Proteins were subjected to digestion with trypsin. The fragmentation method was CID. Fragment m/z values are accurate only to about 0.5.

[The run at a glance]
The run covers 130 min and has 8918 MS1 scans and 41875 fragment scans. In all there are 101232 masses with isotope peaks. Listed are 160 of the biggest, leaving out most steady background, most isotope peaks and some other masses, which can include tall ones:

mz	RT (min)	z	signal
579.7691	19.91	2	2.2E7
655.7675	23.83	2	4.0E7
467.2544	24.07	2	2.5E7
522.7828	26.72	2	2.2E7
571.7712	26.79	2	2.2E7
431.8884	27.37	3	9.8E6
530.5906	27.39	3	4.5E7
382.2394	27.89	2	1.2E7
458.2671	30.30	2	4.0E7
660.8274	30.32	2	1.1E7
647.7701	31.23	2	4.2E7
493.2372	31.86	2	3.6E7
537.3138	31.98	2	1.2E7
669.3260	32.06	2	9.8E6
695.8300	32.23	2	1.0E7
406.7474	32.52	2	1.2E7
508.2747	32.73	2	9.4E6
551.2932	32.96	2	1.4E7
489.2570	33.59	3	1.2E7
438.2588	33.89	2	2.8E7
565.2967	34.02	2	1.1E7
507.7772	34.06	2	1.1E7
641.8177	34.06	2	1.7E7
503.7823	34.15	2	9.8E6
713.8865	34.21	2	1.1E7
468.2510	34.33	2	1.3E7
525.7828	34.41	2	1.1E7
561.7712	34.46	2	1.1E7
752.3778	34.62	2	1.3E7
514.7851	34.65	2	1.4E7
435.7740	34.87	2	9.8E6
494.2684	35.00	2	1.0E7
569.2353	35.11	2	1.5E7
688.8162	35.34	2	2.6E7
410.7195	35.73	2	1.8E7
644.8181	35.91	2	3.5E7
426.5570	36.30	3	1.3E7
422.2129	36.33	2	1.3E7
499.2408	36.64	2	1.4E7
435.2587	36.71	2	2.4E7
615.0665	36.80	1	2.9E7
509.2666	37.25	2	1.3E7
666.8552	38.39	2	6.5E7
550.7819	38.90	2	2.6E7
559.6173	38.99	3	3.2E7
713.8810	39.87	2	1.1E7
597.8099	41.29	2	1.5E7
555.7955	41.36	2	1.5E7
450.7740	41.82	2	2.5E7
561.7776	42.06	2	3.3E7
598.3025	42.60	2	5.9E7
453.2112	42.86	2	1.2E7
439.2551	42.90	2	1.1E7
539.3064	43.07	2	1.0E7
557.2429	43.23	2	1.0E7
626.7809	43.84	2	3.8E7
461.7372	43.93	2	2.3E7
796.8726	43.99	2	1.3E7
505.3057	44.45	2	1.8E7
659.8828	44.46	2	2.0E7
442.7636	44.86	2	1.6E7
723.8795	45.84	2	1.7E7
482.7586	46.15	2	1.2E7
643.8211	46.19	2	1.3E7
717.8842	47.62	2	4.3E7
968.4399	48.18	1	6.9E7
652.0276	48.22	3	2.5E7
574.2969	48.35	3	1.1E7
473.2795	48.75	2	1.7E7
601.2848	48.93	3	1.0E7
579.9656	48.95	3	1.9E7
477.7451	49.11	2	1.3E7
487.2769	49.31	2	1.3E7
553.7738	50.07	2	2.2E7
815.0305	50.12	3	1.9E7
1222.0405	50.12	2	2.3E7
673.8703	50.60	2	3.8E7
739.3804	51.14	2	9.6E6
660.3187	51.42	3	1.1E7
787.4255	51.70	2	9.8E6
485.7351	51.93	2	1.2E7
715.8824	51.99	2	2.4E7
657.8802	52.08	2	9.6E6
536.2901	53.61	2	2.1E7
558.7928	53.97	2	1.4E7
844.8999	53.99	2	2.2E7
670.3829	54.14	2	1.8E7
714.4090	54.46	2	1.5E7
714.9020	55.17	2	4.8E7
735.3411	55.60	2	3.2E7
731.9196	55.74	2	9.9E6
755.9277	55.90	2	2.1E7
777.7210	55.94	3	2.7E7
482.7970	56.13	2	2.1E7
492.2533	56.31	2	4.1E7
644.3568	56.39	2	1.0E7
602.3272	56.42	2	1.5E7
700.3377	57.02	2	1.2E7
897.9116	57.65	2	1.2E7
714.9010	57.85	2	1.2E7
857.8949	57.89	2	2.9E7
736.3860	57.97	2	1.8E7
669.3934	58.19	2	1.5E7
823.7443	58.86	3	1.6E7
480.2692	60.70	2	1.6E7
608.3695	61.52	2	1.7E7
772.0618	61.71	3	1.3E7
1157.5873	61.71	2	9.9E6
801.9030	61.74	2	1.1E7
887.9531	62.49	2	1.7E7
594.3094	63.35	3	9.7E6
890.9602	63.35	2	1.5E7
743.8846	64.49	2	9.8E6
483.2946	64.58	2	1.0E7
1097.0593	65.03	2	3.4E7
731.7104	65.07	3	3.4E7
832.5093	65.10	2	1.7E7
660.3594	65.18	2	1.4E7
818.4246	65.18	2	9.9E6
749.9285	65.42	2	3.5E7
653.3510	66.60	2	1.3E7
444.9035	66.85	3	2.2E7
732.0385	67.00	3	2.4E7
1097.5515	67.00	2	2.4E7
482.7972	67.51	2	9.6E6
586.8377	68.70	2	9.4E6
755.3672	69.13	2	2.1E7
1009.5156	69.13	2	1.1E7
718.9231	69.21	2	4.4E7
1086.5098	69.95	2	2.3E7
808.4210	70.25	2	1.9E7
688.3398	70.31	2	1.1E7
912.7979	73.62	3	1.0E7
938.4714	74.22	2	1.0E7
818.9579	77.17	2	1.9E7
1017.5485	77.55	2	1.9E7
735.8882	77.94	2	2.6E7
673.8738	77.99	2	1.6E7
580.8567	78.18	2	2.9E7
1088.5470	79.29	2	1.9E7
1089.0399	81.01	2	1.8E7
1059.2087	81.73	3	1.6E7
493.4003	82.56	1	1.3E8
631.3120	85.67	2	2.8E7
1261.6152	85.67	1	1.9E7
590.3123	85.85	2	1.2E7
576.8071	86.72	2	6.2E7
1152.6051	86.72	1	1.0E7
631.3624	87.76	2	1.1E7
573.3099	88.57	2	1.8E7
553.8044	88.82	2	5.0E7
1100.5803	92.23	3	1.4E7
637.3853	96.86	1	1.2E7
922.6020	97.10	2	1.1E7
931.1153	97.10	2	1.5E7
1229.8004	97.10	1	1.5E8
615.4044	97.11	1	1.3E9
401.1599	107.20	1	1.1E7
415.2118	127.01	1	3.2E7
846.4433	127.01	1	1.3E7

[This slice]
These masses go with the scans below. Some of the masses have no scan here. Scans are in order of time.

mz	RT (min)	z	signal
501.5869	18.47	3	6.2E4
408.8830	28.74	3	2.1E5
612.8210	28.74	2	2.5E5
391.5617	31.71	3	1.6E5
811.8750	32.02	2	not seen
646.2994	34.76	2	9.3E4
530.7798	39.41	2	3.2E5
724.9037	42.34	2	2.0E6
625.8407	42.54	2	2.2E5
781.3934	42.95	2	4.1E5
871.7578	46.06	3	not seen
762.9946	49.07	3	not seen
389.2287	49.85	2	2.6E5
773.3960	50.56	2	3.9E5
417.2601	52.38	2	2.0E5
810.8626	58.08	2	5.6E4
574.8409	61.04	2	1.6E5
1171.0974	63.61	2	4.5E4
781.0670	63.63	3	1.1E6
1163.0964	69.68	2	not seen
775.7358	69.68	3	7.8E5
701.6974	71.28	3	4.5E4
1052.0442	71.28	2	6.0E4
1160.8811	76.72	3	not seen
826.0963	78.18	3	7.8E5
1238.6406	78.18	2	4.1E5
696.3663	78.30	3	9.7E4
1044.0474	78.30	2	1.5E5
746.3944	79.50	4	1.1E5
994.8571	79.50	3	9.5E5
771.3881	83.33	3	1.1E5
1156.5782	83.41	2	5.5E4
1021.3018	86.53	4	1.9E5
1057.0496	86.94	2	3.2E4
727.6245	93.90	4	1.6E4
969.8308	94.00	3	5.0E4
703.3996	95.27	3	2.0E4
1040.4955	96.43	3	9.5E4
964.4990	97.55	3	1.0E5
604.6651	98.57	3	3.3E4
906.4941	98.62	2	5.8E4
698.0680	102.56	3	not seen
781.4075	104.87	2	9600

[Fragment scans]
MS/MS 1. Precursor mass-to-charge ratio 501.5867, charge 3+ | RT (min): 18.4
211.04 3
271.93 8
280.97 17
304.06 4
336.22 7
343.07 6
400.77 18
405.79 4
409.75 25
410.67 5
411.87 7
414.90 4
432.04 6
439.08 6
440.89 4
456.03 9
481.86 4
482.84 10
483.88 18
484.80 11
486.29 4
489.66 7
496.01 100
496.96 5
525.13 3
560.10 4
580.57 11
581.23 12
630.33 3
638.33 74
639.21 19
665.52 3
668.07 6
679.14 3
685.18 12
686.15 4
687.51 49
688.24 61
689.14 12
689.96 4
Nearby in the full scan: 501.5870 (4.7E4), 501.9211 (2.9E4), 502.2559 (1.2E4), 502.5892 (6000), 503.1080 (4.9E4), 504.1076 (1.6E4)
Peaks accounted for: {"304.06": "y2", "432.04": "y3", "560.10": "y4", "280.97": "y4²⁺", "689.14": "y5", "409.75": "y6²⁺", "581.23": "y9²⁺", "638.33": "y10²⁺", "688.24": "y11²⁺", "343.07": "b3", "456.03": "b4", "685.18": "b6", "211.04": "b2-NH3", "439.08": "b4-NH3", "400.77": "y6-H2O²⁺ or b10³⁺", "686.15": "b6 isotope", "689.96": "y5 isotope"}
Top hit: KVDINDEEQKER (confidence 0.99)

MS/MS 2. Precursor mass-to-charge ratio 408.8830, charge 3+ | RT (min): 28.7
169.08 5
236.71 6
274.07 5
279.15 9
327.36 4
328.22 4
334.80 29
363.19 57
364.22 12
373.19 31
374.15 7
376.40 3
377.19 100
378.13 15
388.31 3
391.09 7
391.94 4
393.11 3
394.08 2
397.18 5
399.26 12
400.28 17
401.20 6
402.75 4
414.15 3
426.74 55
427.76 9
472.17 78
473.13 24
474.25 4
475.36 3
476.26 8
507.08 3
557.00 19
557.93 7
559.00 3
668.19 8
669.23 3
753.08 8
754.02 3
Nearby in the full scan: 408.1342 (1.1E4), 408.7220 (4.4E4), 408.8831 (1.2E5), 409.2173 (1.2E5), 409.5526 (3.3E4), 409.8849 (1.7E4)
Peaks accounted for: {"274.07": "y2", "373.19": "y3", "472.17": "y4", "236.71": "y4²⁺", "668.19": "y6", "334.80": "y6²⁺", "397.18": "b3", "557.00": "b4", "279.15": "b4²⁺", "753.08": "b6", "377.19": "b6²⁺", "426.74": "b7²⁺", "476.26": "b8²⁺", "374.15": "y3 isotope", "473.13": "y4 isotope", "557.93": "b4 isotope", "669.23": "y6 isotope", "754.02": "b6 isotope"}
Top hit: HC[+57.0215]VC[+57.0215]PVVVVR (confidence 0.99)

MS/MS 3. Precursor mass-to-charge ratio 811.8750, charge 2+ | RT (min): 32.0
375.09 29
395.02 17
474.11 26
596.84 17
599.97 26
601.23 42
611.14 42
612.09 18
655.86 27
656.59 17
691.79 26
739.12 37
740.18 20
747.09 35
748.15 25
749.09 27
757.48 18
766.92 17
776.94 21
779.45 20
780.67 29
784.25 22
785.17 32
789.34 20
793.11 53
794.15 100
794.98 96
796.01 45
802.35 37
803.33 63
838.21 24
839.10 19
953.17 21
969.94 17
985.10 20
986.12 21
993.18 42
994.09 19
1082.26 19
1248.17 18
Peaks accounted for: {"375.09": "y3", "474.11": "y4", "611.14": "y5", "739.12": "y6", "838.21": "y7", "953.17": "y8", "1082.26": "y9", "691.79": "y12²⁺", "785.17": "b7", "1248.17": "b11", "596.84": "y10-H2O²⁺", "395.02": "b4-H2O", "612.09": "y5 isotope", "740.18": "y6 isotope"}
Top hit: [-17.0265]-QEATQEDVQHVAER (confidence 0.99)

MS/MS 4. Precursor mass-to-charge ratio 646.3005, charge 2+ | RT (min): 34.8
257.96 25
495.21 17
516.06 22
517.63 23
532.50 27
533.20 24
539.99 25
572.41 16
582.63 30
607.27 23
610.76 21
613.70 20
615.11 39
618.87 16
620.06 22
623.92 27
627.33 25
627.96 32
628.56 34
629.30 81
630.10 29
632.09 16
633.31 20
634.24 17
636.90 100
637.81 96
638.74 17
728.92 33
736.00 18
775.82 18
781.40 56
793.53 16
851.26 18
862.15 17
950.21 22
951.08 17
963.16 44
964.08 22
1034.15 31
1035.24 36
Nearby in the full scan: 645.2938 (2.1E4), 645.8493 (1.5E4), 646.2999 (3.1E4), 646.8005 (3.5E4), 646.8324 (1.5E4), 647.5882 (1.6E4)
Peaks accounted for: none
Top hit: unidentified

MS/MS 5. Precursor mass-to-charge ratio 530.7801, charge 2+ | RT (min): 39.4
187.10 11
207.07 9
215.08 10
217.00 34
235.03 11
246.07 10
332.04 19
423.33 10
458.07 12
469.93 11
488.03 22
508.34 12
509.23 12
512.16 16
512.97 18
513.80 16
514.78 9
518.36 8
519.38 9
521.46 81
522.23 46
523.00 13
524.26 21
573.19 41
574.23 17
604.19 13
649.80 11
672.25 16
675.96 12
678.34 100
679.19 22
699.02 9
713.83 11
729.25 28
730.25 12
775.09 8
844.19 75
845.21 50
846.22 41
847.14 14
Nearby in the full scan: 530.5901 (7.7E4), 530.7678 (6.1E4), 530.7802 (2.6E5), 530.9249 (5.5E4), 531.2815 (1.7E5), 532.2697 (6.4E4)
Peaks accounted for: {"246.07": "y2", "458.07": "y4", "573.19": "y5", "672.25": "y6", "729.25": "y7", "844.19": "y8", "217.00": "b2", "332.04": "b3", "488.03": "b5", "521.46": "p-H2O²⁺", "574.23": "y5 isotope", "730.25": "y7 isotope", "845.21": "y8 isotope"}
Top hit: TDDGVDLVVK (confidence 0.99)

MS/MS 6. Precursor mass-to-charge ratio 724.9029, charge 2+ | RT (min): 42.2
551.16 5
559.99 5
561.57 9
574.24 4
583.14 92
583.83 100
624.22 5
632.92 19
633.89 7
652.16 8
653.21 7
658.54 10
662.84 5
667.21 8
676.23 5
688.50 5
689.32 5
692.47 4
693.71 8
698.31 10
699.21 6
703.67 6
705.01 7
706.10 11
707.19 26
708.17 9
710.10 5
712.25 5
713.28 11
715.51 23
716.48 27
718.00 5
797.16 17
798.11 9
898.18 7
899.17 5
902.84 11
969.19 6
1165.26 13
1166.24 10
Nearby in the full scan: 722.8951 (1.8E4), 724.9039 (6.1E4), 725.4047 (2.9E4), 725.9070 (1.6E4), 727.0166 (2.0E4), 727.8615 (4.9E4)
Peaks accounted for: {"797.16": "y7", "898.18": "y8", "969.19": "y9", "1165.26": "y11", "583.14": "y11²⁺", "632.92": "y12²⁺", "551.16": "b6", "652.16": "b7", "715.51": "p-H2O²⁺", "798.11": "y7 isotope", "899.17": "y8 isotope", "1166.24": "y11 isotope"}
Top hit: AIVPVATPPTEPEK (confidence 0.90)

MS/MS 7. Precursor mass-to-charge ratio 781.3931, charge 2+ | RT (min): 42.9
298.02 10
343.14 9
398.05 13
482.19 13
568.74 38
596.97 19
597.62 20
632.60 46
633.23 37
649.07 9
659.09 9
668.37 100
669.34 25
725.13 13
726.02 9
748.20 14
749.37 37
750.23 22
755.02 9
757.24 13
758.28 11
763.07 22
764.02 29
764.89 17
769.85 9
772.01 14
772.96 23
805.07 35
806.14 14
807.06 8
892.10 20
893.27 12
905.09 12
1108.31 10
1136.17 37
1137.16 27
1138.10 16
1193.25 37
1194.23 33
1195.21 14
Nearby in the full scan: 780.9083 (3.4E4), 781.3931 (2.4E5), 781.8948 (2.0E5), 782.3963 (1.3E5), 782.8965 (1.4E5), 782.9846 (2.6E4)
Peaks accounted for: {"343.14": "y3", "748.20": "y7", "805.07": "y8", "892.10": "y9", "1136.17": "y11", "568.74": "y11²⁺", "1193.25": "y12", "596.97": "y12²⁺", "632.60": "y13²⁺", "668.37": "y14²⁺", "298.02": "b3", "757.24": "b8", "398.05": "a5", "772.01": "p-H2O²⁺", "772.96": "p-NH3²⁺", "806.14": "y8 isotope", "893.27": "y9 isotope", "1137.16": "y11 isotope", "1194.23": "y12 isotope"}
Top hit: ILAAGPFSGGSM[+15.9949]NPAR (confidence 0.99)

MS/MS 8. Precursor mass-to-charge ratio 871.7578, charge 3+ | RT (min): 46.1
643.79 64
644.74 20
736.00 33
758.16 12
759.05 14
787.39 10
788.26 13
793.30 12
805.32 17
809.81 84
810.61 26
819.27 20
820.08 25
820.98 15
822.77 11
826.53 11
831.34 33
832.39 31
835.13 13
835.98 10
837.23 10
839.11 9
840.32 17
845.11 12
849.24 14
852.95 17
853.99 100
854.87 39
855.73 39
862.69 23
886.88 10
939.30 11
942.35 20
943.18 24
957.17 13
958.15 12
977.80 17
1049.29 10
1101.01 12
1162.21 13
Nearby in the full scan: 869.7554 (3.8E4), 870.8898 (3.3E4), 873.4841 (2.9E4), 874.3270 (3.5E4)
Peaks accounted for: {"643.79": "y11²⁺", "736.00": "y13²⁺", "820.08": "y15²⁺", "1049.29": "y21²⁺", "809.81": "b19²⁺", "942.35": "y18²⁺ or b22-H2O²⁺"}
Top hit: ASTSAVAAASSAPAPSPPPPNAM[+15.9949]IYDR (confidence 0.80); none of these (confidence 0.20)

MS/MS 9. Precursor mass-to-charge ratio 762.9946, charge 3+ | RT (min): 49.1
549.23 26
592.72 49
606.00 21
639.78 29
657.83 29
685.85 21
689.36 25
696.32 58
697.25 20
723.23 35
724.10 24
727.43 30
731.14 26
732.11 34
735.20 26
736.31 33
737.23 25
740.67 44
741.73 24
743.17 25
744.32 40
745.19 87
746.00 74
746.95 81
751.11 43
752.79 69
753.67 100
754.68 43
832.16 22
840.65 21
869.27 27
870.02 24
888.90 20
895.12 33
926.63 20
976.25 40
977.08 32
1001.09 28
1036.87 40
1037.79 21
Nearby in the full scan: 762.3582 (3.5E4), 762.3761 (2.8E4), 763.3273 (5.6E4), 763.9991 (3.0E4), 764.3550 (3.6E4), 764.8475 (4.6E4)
Peaks accounted for: {"549.23": "y4", "606.00": "y5", "735.20": "y6", "895.12": "y7", "745.19": "b7", "639.78": "b12²⁺", "696.32": "b13²⁺", "840.65": "b15²⁺", "869.27": "b16²⁺", "976.25": "b18²⁺"}
Top hit: DDEGKAEVAEAYIC[+57.0215]EGDVC[+57.0215]R at M+1 (confidence 0.90)

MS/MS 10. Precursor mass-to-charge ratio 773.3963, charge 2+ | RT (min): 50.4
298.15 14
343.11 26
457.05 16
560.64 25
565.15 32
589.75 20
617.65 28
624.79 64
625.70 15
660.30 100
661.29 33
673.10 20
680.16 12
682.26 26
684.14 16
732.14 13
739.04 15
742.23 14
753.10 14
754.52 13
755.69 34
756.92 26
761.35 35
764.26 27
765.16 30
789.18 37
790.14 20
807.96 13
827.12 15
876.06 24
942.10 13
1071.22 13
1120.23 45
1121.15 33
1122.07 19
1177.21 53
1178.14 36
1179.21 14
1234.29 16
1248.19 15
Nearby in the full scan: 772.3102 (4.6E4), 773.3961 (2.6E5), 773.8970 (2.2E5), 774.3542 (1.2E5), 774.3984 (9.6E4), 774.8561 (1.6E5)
Against scan 7, this peptide measures about 15.99 Da lighter. Recurring here: that scan's b3 and y3. Moved by the same mass, divided by the ion's charge: that scan's y7 to 732.14, y8 to 789.18, y9 to 876.06, y11 to 1120.23, y11²⁺ to 560.64.
Peaks accounted for: {"343.11": "y3", "457.05": "y4", "732.14": "y7", "789.18": "y8", "876.06": "y9", "1120.23": "y11", "560.64": "y11²⁺", "1177.21": "y12", "1248.19": "y13", "624.79": "y13²⁺", "660.30": "y14²⁺", "298.15": "b3", "1071.22": "b12-H2O", "764.26": "p-H2O²⁺", "765.16": "p-NH3²⁺", "790.14": "y8 isotope", "1121.15": "y11 isotope", "1178.14": "y12 isotope"}
Top hit: ILAAGPFSGGSMNPAR (confidence 0.99)

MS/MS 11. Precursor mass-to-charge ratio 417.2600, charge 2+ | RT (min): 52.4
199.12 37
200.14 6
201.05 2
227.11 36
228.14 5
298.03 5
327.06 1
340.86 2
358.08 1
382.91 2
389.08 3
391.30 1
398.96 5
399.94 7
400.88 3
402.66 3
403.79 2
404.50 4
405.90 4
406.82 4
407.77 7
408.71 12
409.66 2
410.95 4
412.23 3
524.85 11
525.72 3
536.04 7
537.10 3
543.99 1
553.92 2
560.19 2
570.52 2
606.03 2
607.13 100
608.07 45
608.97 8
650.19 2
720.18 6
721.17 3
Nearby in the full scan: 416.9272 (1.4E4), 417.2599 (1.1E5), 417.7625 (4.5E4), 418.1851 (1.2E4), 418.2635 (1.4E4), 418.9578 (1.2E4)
Peaks accounted for: none
Top hit: unassigned

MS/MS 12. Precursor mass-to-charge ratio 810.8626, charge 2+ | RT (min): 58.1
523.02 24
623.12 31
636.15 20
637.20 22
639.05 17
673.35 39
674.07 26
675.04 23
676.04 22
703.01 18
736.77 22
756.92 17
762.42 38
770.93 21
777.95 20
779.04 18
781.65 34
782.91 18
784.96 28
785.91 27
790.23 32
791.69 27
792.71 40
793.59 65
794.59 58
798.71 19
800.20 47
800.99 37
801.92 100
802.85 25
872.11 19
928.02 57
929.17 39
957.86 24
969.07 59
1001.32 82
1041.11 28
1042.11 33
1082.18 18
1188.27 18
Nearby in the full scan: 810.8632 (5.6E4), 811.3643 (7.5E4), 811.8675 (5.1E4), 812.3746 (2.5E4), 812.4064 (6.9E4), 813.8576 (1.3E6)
Peaks accounted for: {"523.02": "y5", "637.20": "y6", "800.20": "y7", "928.02": "y8", "1041.11": "y9", "1188.27": "y10", "801.92": "p-H2O²⁺", "929.17": "y8 isotope"}
Top hit: TN[+0.9840]TDFLQYNGDGFK (confidence 0.80); TNTDFLQ[+0.9840]YNGDGFK (confidence 0.10); TNTDFLQYN[+0.9840]GDGFK (confidence 0.05)
Too few site-determining ions to place the modification firmly.

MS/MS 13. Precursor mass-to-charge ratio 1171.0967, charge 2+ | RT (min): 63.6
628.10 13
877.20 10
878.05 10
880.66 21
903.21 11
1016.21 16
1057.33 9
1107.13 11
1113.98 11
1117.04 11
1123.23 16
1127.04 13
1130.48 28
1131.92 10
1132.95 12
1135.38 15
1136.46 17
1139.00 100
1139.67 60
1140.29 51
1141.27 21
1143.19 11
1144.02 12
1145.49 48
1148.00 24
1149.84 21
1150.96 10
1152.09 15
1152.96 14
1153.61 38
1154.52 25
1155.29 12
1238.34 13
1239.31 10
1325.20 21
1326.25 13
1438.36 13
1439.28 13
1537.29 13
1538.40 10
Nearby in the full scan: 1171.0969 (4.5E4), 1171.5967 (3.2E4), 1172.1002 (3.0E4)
Peaks accounted for: {"628.10": "y6", "1238.34": "y12", "1325.20": "y13", "1438.36": "y14", "1537.29": "y15", "903.21": "b8", "1016.21": "b9", "1143.19": "b11-NH3", "1107.13": "y10-NH3 or y21²⁺", "1239.31": "y12 isotope", "1326.25": "y13 isotope", "1439.28": "y14 isotope", "1538.40": "y15 isotope"}
Top hit: KDLYGNIVLSGGTTM[+15.9949]FPGIADR (confidence 0.90)

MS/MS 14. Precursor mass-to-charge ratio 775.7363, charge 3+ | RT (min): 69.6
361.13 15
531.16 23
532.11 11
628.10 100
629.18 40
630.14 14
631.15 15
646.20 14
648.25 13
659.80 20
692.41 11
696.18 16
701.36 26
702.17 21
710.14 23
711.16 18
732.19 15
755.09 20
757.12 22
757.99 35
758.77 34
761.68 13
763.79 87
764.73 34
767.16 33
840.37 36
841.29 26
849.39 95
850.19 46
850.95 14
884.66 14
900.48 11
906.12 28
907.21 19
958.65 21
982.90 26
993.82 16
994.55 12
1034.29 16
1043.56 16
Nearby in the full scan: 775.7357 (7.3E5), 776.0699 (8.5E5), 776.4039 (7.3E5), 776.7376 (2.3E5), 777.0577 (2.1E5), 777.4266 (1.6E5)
Peaks accounted for: {"361.13": "y3", "531.16": "y5", "628.10": "y6", "906.12": "y8", "761.68": "y15²⁺", "659.80": "b13²⁺", "710.14": "b14²⁺", "849.39": "b16²⁺", "982.90": "b19²⁺", "757.12": "y7-H2O", "701.36": "b14-H2O²⁺", "840.37": "b16-H2O²⁺", "629.18": "y6 isotope", "907.21": "y8 isotope"}
Top hit: KDLYGNIVLSGGTTMFPGIADR (confidence 0.90)

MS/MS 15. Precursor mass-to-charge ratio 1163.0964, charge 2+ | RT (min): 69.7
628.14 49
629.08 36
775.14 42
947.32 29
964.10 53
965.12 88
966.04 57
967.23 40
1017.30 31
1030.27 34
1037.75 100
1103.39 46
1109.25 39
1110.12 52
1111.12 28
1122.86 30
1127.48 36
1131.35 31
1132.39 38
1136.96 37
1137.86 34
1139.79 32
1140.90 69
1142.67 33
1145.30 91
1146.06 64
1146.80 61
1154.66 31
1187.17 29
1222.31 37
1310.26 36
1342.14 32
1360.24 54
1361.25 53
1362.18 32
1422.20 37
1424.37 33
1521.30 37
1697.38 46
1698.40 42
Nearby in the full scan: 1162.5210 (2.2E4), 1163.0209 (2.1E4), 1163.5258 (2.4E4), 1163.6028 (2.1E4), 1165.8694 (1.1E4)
Peaks accounted for: {"628.14": "y6", "775.14": "y7", "1222.31": "y12", "1103.39": "b10"}
Top hit: KDLYGNIVLSGGTTMFPGIADR (confidence 0.60); none of these (confidence 0.40)

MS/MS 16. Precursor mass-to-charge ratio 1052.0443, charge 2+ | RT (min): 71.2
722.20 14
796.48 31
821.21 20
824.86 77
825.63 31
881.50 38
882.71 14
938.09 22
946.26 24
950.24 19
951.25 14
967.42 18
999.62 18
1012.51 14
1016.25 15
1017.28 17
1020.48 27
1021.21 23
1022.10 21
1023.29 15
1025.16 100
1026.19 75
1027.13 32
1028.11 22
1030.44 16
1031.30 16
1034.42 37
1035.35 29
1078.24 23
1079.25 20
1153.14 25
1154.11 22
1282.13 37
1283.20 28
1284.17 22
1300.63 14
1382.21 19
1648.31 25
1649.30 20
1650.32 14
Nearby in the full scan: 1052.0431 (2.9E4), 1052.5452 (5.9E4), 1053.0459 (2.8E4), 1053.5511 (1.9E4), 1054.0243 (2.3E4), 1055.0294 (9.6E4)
Peaks accounted for: {"1025.16": "y8", "1153.14": "y9", "1282.13": "y10", "796.48": "y13²⁺", "1648.31": "y14", "824.86": "y14²⁺", "881.50": "y15²⁺", "722.20": "b7", "821.21": "b8", "950.24": "b9", "1078.24": "b10", "951.25": "b9 isotope", "1026.19": "y8 isotope", "1154.11": "y9 isotope", "1283.20": "y10 isotope", "1649.30": "y14 isotope"}
Top hit: LDLIGPIVEQPEYNM[+15.9949]LSR (confidence 0.90)

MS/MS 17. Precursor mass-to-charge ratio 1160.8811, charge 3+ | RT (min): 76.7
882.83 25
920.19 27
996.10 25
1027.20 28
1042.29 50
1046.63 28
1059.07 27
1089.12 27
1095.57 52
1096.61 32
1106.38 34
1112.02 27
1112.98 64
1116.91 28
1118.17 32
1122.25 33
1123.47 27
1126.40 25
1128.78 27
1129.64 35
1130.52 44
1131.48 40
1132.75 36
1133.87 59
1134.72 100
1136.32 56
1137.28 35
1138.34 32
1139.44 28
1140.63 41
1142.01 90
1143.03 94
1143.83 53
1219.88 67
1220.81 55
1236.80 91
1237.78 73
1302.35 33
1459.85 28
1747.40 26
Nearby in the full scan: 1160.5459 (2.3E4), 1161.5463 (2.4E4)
Peaks accounted for: {"920.19": "y17²⁺", "1095.57": "y20²⁺", "1236.80": "y23²⁺", "1302.35": "y24²⁺", "1459.85": "y26²⁺", "1089.12": "y30³⁺", "1136.32": "y10 or b21²⁺"}
Top hit: ITMSGAEWMPGQPRPPYLDGSAPGDYGFDPLR at M+2 (confidence 0.80); none of these (confidence 0.20)

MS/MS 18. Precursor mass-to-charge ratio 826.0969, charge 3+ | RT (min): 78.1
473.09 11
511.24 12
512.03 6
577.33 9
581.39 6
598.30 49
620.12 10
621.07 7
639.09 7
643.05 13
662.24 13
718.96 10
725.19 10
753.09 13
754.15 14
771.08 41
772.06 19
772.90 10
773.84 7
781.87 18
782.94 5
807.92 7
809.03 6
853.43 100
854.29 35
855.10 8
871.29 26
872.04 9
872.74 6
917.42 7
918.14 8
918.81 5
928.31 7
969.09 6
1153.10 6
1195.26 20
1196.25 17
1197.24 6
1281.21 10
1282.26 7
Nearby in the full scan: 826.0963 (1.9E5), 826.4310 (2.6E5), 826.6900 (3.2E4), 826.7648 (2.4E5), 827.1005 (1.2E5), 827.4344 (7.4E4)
Peaks accounted for: {"473.09": "y4", "620.12": "y5", "1195.26": "y10", "598.30": "y10²⁺", "662.24": "y11²⁺", "853.43": "y15²⁺", "917.42": "y16²⁺", "643.05": "b6", "969.09": "b9", "577.33": "b11²⁺", "1281.21": "b12", "918.14": "y8-NH3", "753.09": "b7-H2O", "718.96": "y6 or y12²⁺", "754.15": "y13²⁺ or b7-NH3", "771.08": "b7 or b14²⁺", "1196.25": "y10 isotope", "1282.26": "b12 isotope"}
Top hit: IETADLQPTALQPYTDVFGLQR (confidence 0.90)

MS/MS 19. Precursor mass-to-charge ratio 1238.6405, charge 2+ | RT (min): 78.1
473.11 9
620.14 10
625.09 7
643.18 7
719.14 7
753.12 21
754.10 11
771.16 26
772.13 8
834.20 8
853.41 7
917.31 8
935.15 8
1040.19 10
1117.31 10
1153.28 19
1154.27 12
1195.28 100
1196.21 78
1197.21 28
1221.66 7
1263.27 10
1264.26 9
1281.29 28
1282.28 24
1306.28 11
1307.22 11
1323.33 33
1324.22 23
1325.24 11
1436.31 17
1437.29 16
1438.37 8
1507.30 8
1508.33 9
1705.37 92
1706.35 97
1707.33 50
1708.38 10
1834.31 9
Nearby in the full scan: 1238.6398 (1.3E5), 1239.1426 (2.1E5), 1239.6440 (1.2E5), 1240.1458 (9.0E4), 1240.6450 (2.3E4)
Same neutral mass as scan 18, in a different charge state and at about the same time. Recurring here: scan 18's b6, b12, y4, y5, y10 and y15²⁺.
Peaks accounted for: {"473.11": "y4", "620.14": "y5", "719.14": "y6", "834.20": "y7", "935.15": "y8", "1195.28": "y10", "1323.33": "y11", "1436.31": "y12", "1507.30": "y13", "853.41": "y15²⁺", "1117.31": "y20²⁺", "643.18": "b6", "771.16": "b7", "1040.19": "b10", "1153.28": "b11", "1281.29": "b12", "1306.28": "y11-NH3", "625.09": "b6-H2O", "753.12": "b7-H2O", "1263.27": "b12-H2O", "772.13": "b7 isotope", "1154.27": "b11 isotope", "1196.21": "y10 isotope", "1264.26": "b12-H2O isotope", "1282.28": "b12 isotope", "1307.22": "y11-NH3 isotope", "1324.22": "y11 isotope", "1437.29": "y12 isotope", "1508.33": "y13 isotope"}
Top hit: IETADLQPTALQPYTDVFGLQR (confidence 0.99)

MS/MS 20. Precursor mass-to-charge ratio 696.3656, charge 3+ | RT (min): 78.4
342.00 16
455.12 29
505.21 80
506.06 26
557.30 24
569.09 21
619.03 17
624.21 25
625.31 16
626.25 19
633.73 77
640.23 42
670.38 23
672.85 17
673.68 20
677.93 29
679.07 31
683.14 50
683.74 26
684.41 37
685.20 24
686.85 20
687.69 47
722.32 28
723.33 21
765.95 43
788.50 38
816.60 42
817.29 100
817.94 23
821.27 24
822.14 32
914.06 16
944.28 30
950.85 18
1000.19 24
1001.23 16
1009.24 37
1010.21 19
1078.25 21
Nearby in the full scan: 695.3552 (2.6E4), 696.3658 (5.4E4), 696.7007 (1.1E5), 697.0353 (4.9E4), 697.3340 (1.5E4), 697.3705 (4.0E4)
Against scan 16, this peptide measures about 16.00 Da lighter. Shared peaks include that scan's b7, b8 and b10. Moved by the same mass, divided by the ion's charge: scan 16's y8 to 1009.24, y13²⁺ to 788.50, y14²⁺ to 817.29.
Peaks accounted for: {"1009.24": "y8", "505.21": "y8²⁺", "569.09": "y9²⁺", "633.73": "y10²⁺", "683.14": "y11²⁺", "788.50": "y13²⁺", "817.29": "y14²⁺", "342.00": "b3", "455.12": "b4", "722.32": "b7", "821.27": "b8", "1078.25": "b10", "1010.21": "y8 isotope"}
Top hit: LDLIGPIVEQPEYNMLSR (confidence 0.90)

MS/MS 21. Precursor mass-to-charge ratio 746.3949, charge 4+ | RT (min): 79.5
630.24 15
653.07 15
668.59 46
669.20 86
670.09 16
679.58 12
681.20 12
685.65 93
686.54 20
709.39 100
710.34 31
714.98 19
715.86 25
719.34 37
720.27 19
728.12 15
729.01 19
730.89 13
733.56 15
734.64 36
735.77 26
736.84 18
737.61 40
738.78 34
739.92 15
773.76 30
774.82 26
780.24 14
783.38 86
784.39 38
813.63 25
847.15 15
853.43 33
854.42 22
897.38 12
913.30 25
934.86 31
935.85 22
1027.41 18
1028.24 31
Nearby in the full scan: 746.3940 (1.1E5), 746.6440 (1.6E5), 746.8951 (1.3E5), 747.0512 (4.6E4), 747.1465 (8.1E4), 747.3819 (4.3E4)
Peaks accounted for: {"719.34": "y14²⁺", "783.38": "y16²⁺", "897.38": "y18²⁺", "773.76": "b15²⁺"}
Top hit: LNSLVSDLALYDIAGTPGVAADVSHINTR (confidence 0.90)

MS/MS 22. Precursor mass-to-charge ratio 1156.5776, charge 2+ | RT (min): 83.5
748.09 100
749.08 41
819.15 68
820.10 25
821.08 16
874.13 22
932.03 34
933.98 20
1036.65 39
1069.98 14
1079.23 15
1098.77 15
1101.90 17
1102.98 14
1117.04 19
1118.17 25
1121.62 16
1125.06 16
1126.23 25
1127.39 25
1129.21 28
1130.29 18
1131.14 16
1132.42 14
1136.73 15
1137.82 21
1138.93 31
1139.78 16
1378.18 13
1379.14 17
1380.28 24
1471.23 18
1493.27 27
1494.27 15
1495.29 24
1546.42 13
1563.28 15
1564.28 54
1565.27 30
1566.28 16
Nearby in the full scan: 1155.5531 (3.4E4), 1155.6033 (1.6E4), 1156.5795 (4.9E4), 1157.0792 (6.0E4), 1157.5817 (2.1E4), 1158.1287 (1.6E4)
Peaks accounted for: {"748.09": "y7", "819.15": "y8", "932.03": "y9", "1079.23": "y10", "933.98": "b9", "1380.28": "b13", "1493.27": "b14", "1546.42": "b15-H2O", "749.08": "y7 isotope", "820.10": "y8 isotope", "1494.27": "b14 isotope"}
Top hit: YATGDEIALADLFLAPQM[+15.9949]GATK (confidence 0.90)

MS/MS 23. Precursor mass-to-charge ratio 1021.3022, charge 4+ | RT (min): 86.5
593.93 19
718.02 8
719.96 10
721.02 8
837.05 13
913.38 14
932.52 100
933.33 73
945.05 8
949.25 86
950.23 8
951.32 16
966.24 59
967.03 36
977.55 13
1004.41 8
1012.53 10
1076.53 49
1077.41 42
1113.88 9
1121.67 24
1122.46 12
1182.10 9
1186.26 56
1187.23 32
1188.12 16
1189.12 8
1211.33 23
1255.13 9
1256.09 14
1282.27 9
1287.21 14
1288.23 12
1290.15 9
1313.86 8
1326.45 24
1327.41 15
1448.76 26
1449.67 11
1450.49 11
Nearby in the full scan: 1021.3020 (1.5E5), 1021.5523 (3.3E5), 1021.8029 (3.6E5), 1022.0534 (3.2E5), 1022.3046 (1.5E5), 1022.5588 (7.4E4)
Peaks accounted for: {"593.93": "y11²⁺", "966.24": "y18²⁺", "1186.26": "y22²⁺", "913.38": "b19²⁺", "1076.53": "b22²⁺", "1182.10": "b24²⁺", "1255.13": "b25²⁺", "1448.76": "b29²⁺"}
Top hit: TGLPVEQVNVPVVGGHAGITILPLFSQATPAANLSEEDIK (confidence 0.60); none of these (confidence 0.40)

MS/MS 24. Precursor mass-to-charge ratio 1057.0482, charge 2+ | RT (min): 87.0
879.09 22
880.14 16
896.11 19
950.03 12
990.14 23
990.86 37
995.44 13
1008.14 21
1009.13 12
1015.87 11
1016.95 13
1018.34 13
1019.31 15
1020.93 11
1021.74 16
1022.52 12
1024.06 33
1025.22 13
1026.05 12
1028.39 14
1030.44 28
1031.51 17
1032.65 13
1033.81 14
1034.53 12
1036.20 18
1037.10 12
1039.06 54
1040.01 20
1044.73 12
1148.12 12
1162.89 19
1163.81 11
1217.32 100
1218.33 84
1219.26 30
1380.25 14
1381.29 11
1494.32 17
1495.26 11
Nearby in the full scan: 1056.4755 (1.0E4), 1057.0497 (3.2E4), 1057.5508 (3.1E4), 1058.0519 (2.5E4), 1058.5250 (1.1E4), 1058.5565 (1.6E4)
Peaks accounted for: {"1217.32": "y10", "1380.25": "y11", "1494.32": "y12", "896.11": "b7", "879.09": "b7-NH3", "880.14": "b7-NH3 isotope", "1218.33": "y10 isotope", "1381.29": "y11 isotope", "1495.26": "y12 isotope"}
Top hit: LPNFFNYPPYFTLQPVR (confidence 0.90)

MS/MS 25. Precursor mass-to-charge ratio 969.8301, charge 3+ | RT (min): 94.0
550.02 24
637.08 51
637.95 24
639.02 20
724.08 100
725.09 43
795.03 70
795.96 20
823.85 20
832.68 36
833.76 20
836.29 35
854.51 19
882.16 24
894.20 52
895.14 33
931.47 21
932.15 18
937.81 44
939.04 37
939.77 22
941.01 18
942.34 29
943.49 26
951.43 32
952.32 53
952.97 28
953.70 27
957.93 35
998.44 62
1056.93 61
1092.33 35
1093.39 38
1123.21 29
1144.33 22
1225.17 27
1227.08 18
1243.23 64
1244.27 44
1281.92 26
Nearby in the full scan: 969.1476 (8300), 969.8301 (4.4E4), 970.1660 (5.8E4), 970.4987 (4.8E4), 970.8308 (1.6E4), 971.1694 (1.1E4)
Peaks accounted for: {"550.02": "y4", "637.08": "y5", "724.08": "y6", "795.03": "y7", "894.20": "y8", "1123.21": "y11", "832.68": "y17²⁺", "882.16": "y18²⁺", "1144.33": "b13", "1243.23": "b14", "836.29": "b19²⁺", "1056.93": "b24²⁺", "1092.33": "b25²⁺", "823.85": "y17-H2O²⁺", "942.34": "b11-H2O", "998.44": "b23-H2O²⁺", "1227.08": "b28-H2O²⁺", "932.15": "a11", "637.95": "y5 isotope", "725.09": "y6 isotope", "795.96": "y7 isotope", "895.14": "y8 isotope", "1244.27": "b14 isotope"}
Top hit: SAGITSDVAASALVGASNVLGTAVASSLM[+15.9949]DR (confidence 0.90)

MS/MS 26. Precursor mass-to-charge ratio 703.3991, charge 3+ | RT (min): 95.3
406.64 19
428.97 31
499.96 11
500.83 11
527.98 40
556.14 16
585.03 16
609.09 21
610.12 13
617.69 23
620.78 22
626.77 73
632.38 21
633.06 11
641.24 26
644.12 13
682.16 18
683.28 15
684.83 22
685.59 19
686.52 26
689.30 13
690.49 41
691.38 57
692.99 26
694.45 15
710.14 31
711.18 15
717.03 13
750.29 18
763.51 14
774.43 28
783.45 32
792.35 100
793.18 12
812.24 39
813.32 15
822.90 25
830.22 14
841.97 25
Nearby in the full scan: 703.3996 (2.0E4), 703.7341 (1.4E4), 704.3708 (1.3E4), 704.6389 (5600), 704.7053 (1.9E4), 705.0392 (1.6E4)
Peaks accounted for: {"710.14": "y6", "556.14": "y10²⁺ or b10²⁺", "711.18": "y6 isotope"}
Top hit: VLPM[+15.9949]FLLPALSSLTYSAIR (confidence 0.65); none of these (confidence 0.35)

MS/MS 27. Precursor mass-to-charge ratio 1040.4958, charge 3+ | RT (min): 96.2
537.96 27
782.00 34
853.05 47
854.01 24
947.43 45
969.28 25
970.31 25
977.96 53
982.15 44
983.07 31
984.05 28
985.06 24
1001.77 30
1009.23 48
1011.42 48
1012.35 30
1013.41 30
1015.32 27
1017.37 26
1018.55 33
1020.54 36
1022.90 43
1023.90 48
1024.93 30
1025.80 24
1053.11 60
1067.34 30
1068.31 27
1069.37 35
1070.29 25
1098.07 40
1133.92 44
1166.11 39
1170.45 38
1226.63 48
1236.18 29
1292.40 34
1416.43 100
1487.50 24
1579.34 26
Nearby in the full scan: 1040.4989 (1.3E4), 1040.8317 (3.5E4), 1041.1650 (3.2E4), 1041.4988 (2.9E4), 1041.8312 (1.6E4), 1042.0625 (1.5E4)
Peaks accounted for: {"537.96": "y4", "782.00": "y6", "853.05": "y7", "982.15": "y8", "1053.11": "y9", "1166.11": "y10", "977.96": "b17²⁺", "1069.37": "b19²⁺", "1133.92": "b20²⁺", "1226.63": "b22²⁺", "854.01": "y7 isotope", "983.07": "y8 isotope"}
Top hit: KIEDAIEEAIQWLDGNQLAEADEFEDK (confidence 0.90)

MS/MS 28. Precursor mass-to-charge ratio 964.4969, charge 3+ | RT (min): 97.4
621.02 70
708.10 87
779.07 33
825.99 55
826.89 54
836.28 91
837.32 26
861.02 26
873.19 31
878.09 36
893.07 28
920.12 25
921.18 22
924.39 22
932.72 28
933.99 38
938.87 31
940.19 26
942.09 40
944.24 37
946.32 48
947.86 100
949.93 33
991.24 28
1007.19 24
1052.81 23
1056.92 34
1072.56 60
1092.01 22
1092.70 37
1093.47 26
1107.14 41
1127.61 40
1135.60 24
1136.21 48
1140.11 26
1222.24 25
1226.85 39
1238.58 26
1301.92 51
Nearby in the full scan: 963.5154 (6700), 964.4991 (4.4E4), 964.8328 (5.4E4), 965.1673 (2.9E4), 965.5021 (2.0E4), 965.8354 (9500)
Against scan 25, the neutral mass is about 16.00 Da lighter. Recurring here: that scan's b19²⁺, b24²⁺ and b25²⁺. Shifted by that mass: scan 25's y5 to 621.02, y6 to 708.10, y7 to 779.07, y8 to 878.09.
Peaks accounted for: {"621.02": "y5", "708.10": "y6", "779.07": "y7", "878.09": "y8", "873.19": "b10", "836.28": "b19²⁺", "893.07": "b20²⁺", "1007.19": "b23²⁺", "1056.92": "b24²⁺", "1092.70": "b25²⁺", "1136.21": "b26²⁺", "1301.92": "b29²⁺", "1226.85": "b28-H2O²⁺"}
Top hit: SAGITSDVAASALVGASNVLGTAVASSLMDR (confidence 0.60); none of these (confidence 0.40)

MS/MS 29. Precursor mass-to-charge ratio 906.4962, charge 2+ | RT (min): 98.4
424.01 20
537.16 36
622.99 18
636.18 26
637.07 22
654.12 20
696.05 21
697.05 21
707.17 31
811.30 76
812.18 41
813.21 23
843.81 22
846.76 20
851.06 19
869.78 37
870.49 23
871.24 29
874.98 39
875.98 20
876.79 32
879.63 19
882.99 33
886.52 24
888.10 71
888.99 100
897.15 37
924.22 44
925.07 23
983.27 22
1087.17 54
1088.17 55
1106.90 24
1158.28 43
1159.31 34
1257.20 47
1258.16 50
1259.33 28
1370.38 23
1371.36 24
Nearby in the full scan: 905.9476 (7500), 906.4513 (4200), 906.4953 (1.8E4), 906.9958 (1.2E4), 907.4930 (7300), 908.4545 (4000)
Peaks accounted for: {"696.05": "y6", "811.30": "y7", "924.22": "y8", "1087.17": "y9", "1158.28": "y10", "1257.20": "y11", "1370.38": "y12", "654.12": "b7", "888.10": "b9", "846.76": "y16-H2O²⁺", "424.01": "b5-H2O", "537.16": "b6-H2O", "636.18": "b7-H2O", "707.17": "b8-H2O", "983.27": "b10-H2O", "897.15": "p-H2O²⁺", "812.18": "y7 isotope", "925.07": "y8 isotope", "1159.31": "y10 isotope", "1371.36": "y12 isotope"}
Top hit: TIGGLIVAYLDSSFLDK (confidence 0.90)

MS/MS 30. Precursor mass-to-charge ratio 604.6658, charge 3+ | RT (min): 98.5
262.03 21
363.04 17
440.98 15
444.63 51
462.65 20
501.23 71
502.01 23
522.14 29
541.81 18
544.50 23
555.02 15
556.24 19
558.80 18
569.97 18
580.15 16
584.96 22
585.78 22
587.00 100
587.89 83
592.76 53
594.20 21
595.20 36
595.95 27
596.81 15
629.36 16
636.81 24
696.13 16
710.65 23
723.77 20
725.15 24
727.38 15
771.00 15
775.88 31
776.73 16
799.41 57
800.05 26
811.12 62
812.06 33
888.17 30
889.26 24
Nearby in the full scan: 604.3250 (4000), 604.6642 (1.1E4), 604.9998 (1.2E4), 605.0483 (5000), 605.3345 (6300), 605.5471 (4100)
Same neutral mass as scan 29, at another charge and at about the same time. Shared peaks include scan 29's b9, y6 and y7.
Peaks accounted for: {"262.03": "y2", "522.14": "y4", "696.13": "y6", "811.12": "y7", "462.65": "y8²⁺", "544.50": "y9²⁺", "629.36": "y11²⁺", "771.00": "y14²⁺", "799.41": "y15²⁺", "555.02": "b6", "725.15": "b8", "363.04": "b8²⁺", "888.17": "b9", "444.63": "b9²⁺", "501.23": "b10²⁺", "558.80": "b11²⁺", "775.88": "b15²⁺", "636.81": "b13-H2O²⁺", "812.06": "y7 isotope"}
Top hit: TIGGLIVAYLDSSFLDK (confidence 0.99)

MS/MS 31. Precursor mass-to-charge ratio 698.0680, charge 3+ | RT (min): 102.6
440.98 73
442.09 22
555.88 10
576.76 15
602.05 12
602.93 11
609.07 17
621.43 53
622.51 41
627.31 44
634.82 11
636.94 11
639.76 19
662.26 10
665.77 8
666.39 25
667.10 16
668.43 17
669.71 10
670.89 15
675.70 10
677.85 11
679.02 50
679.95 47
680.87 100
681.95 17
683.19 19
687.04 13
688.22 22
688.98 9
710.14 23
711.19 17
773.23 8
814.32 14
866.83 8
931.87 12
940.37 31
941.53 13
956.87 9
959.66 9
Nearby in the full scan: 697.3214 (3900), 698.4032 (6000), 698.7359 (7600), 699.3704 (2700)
Peaks accounted for: {"609.07": "y5", "710.14": "y6", "555.88": "y10²⁺", "639.76": "y12²⁺", "940.37": "y17²⁺", "440.98": "b4", "814.32": "b7", "959.66": "b18²⁺", "442.09": "b4 isotope"}
Top hit: VLPMFLLPALSSLTYSAIR (confidence 0.90)

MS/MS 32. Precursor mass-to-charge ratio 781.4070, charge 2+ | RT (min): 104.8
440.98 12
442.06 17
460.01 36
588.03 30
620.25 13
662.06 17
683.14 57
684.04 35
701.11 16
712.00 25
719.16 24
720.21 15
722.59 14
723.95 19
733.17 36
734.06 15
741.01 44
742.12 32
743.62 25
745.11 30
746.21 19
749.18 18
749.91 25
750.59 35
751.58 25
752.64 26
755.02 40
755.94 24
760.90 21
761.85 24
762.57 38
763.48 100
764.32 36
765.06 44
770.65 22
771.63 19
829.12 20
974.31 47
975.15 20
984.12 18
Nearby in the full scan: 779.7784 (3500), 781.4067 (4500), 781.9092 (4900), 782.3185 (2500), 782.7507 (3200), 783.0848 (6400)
Peaks accounted for: {"460.01": "y4", "588.03": "y5", "701.11": "y6", "829.12": "y7", "662.06": "b5", "733.17": "b6", "974.31": "b8", "734.06": "b6 isotope", "975.15": "b8 isotope"}
Top hit: [+42.0106]-MDILFAQIQGDLR (confidence 0.90)

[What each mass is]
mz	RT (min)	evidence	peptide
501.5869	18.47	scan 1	KVDINDEEQKER
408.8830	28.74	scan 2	HC[+57.0215]VC[+57.0215]PVVVVR
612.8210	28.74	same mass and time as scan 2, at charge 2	HC[+57.0215]VC[+57.0215]PVVVVR
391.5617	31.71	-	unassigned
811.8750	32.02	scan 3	[-17.0265]-QEATQEDVQHVAER
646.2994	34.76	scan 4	unassigned
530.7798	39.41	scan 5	TDDGVDLVVK
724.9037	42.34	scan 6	AIVPVATPPTEPEK
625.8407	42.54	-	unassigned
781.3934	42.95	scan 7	ILAAGPFSGGSM[+15.9949]NPAR
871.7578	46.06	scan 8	ASTSAVAAASSAPAPSPPPPNAM[+15.9949]IYDR (uncertain)
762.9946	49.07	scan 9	DDEGKAEVAEAYIC[+57.0215]EGDVC[+57.0215]R at M+1
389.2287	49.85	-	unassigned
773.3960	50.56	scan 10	ILAAGPFSGGSMNPAR
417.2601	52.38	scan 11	unassigned
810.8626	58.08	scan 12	TN[+0.9840]TDFLQYNGDGFK (site uncertain)
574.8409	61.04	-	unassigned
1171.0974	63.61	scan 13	KDLYGNIVLSGGTTM[+15.9949]FPGIADR
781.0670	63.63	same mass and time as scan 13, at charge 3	KDLYGNIVLSGGTTM[+15.9949]FPGIADR
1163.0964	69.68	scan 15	KDLYGNIVLSGGTTMFPGIADR (uncertain)
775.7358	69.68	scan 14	KDLYGNIVLSGGTTMFPGIADR
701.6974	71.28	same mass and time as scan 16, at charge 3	LDLIGPIVEQPEYNM[+15.9949]LSR
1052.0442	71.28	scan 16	LDLIGPIVEQPEYNM[+15.9949]LSR
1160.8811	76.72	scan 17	ITMSGAEWMPGQPRPPYLDGSAPGDYGFDPLR at M+2 (uncertain)
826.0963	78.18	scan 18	IETADLQPTALQPYTDVFGLQR
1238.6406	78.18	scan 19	IETADLQPTALQPYTDVFGLQR
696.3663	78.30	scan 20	LDLIGPIVEQPEYNMLSR
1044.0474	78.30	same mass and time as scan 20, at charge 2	LDLIGPIVEQPEYNMLSR
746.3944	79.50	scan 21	LNSLVSDLALYDIAGTPGVAADVSHINTR
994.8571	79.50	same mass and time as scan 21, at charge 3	LNSLVSDLALYDIAGTPGVAADVSHINTR
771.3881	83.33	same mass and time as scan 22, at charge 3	YATGDEIALADLFLAPQM[+15.9949]GATK
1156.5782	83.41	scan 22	YATGDEIALADLFLAPQM[+15.9949]GATK
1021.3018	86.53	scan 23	TGLPVEQVNVPVVGGHAGITILPLFSQATPAANLSEEDIK (uncertain)
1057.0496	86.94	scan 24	LPNFFNYPPYFTLQPVR
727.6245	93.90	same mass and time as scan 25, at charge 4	SAGITSDVAASALVGASNVLGTAVASSLM[+15.9949]DR
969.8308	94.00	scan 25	SAGITSDVAASALVGASNVLGTAVASSLM[+15.9949]DR
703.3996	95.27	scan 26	VLPM[+15.9949]FLLPALSSLTYSAIR (uncertain)
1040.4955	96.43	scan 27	KIEDAIEEAIQWLDGNQLAEADEFEDK
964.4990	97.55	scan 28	SAGITSDVAASALVGASNVLGTAVASSLMDR (uncertain)
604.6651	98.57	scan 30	TIGGLIVAYLDSSFLDK
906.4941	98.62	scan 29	TIGGLIVAYLDSSFLDK
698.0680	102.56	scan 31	VLPMFLLPALSSLTYSAIR
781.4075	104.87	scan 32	[+42.0106]-MDILFAQIQGDLR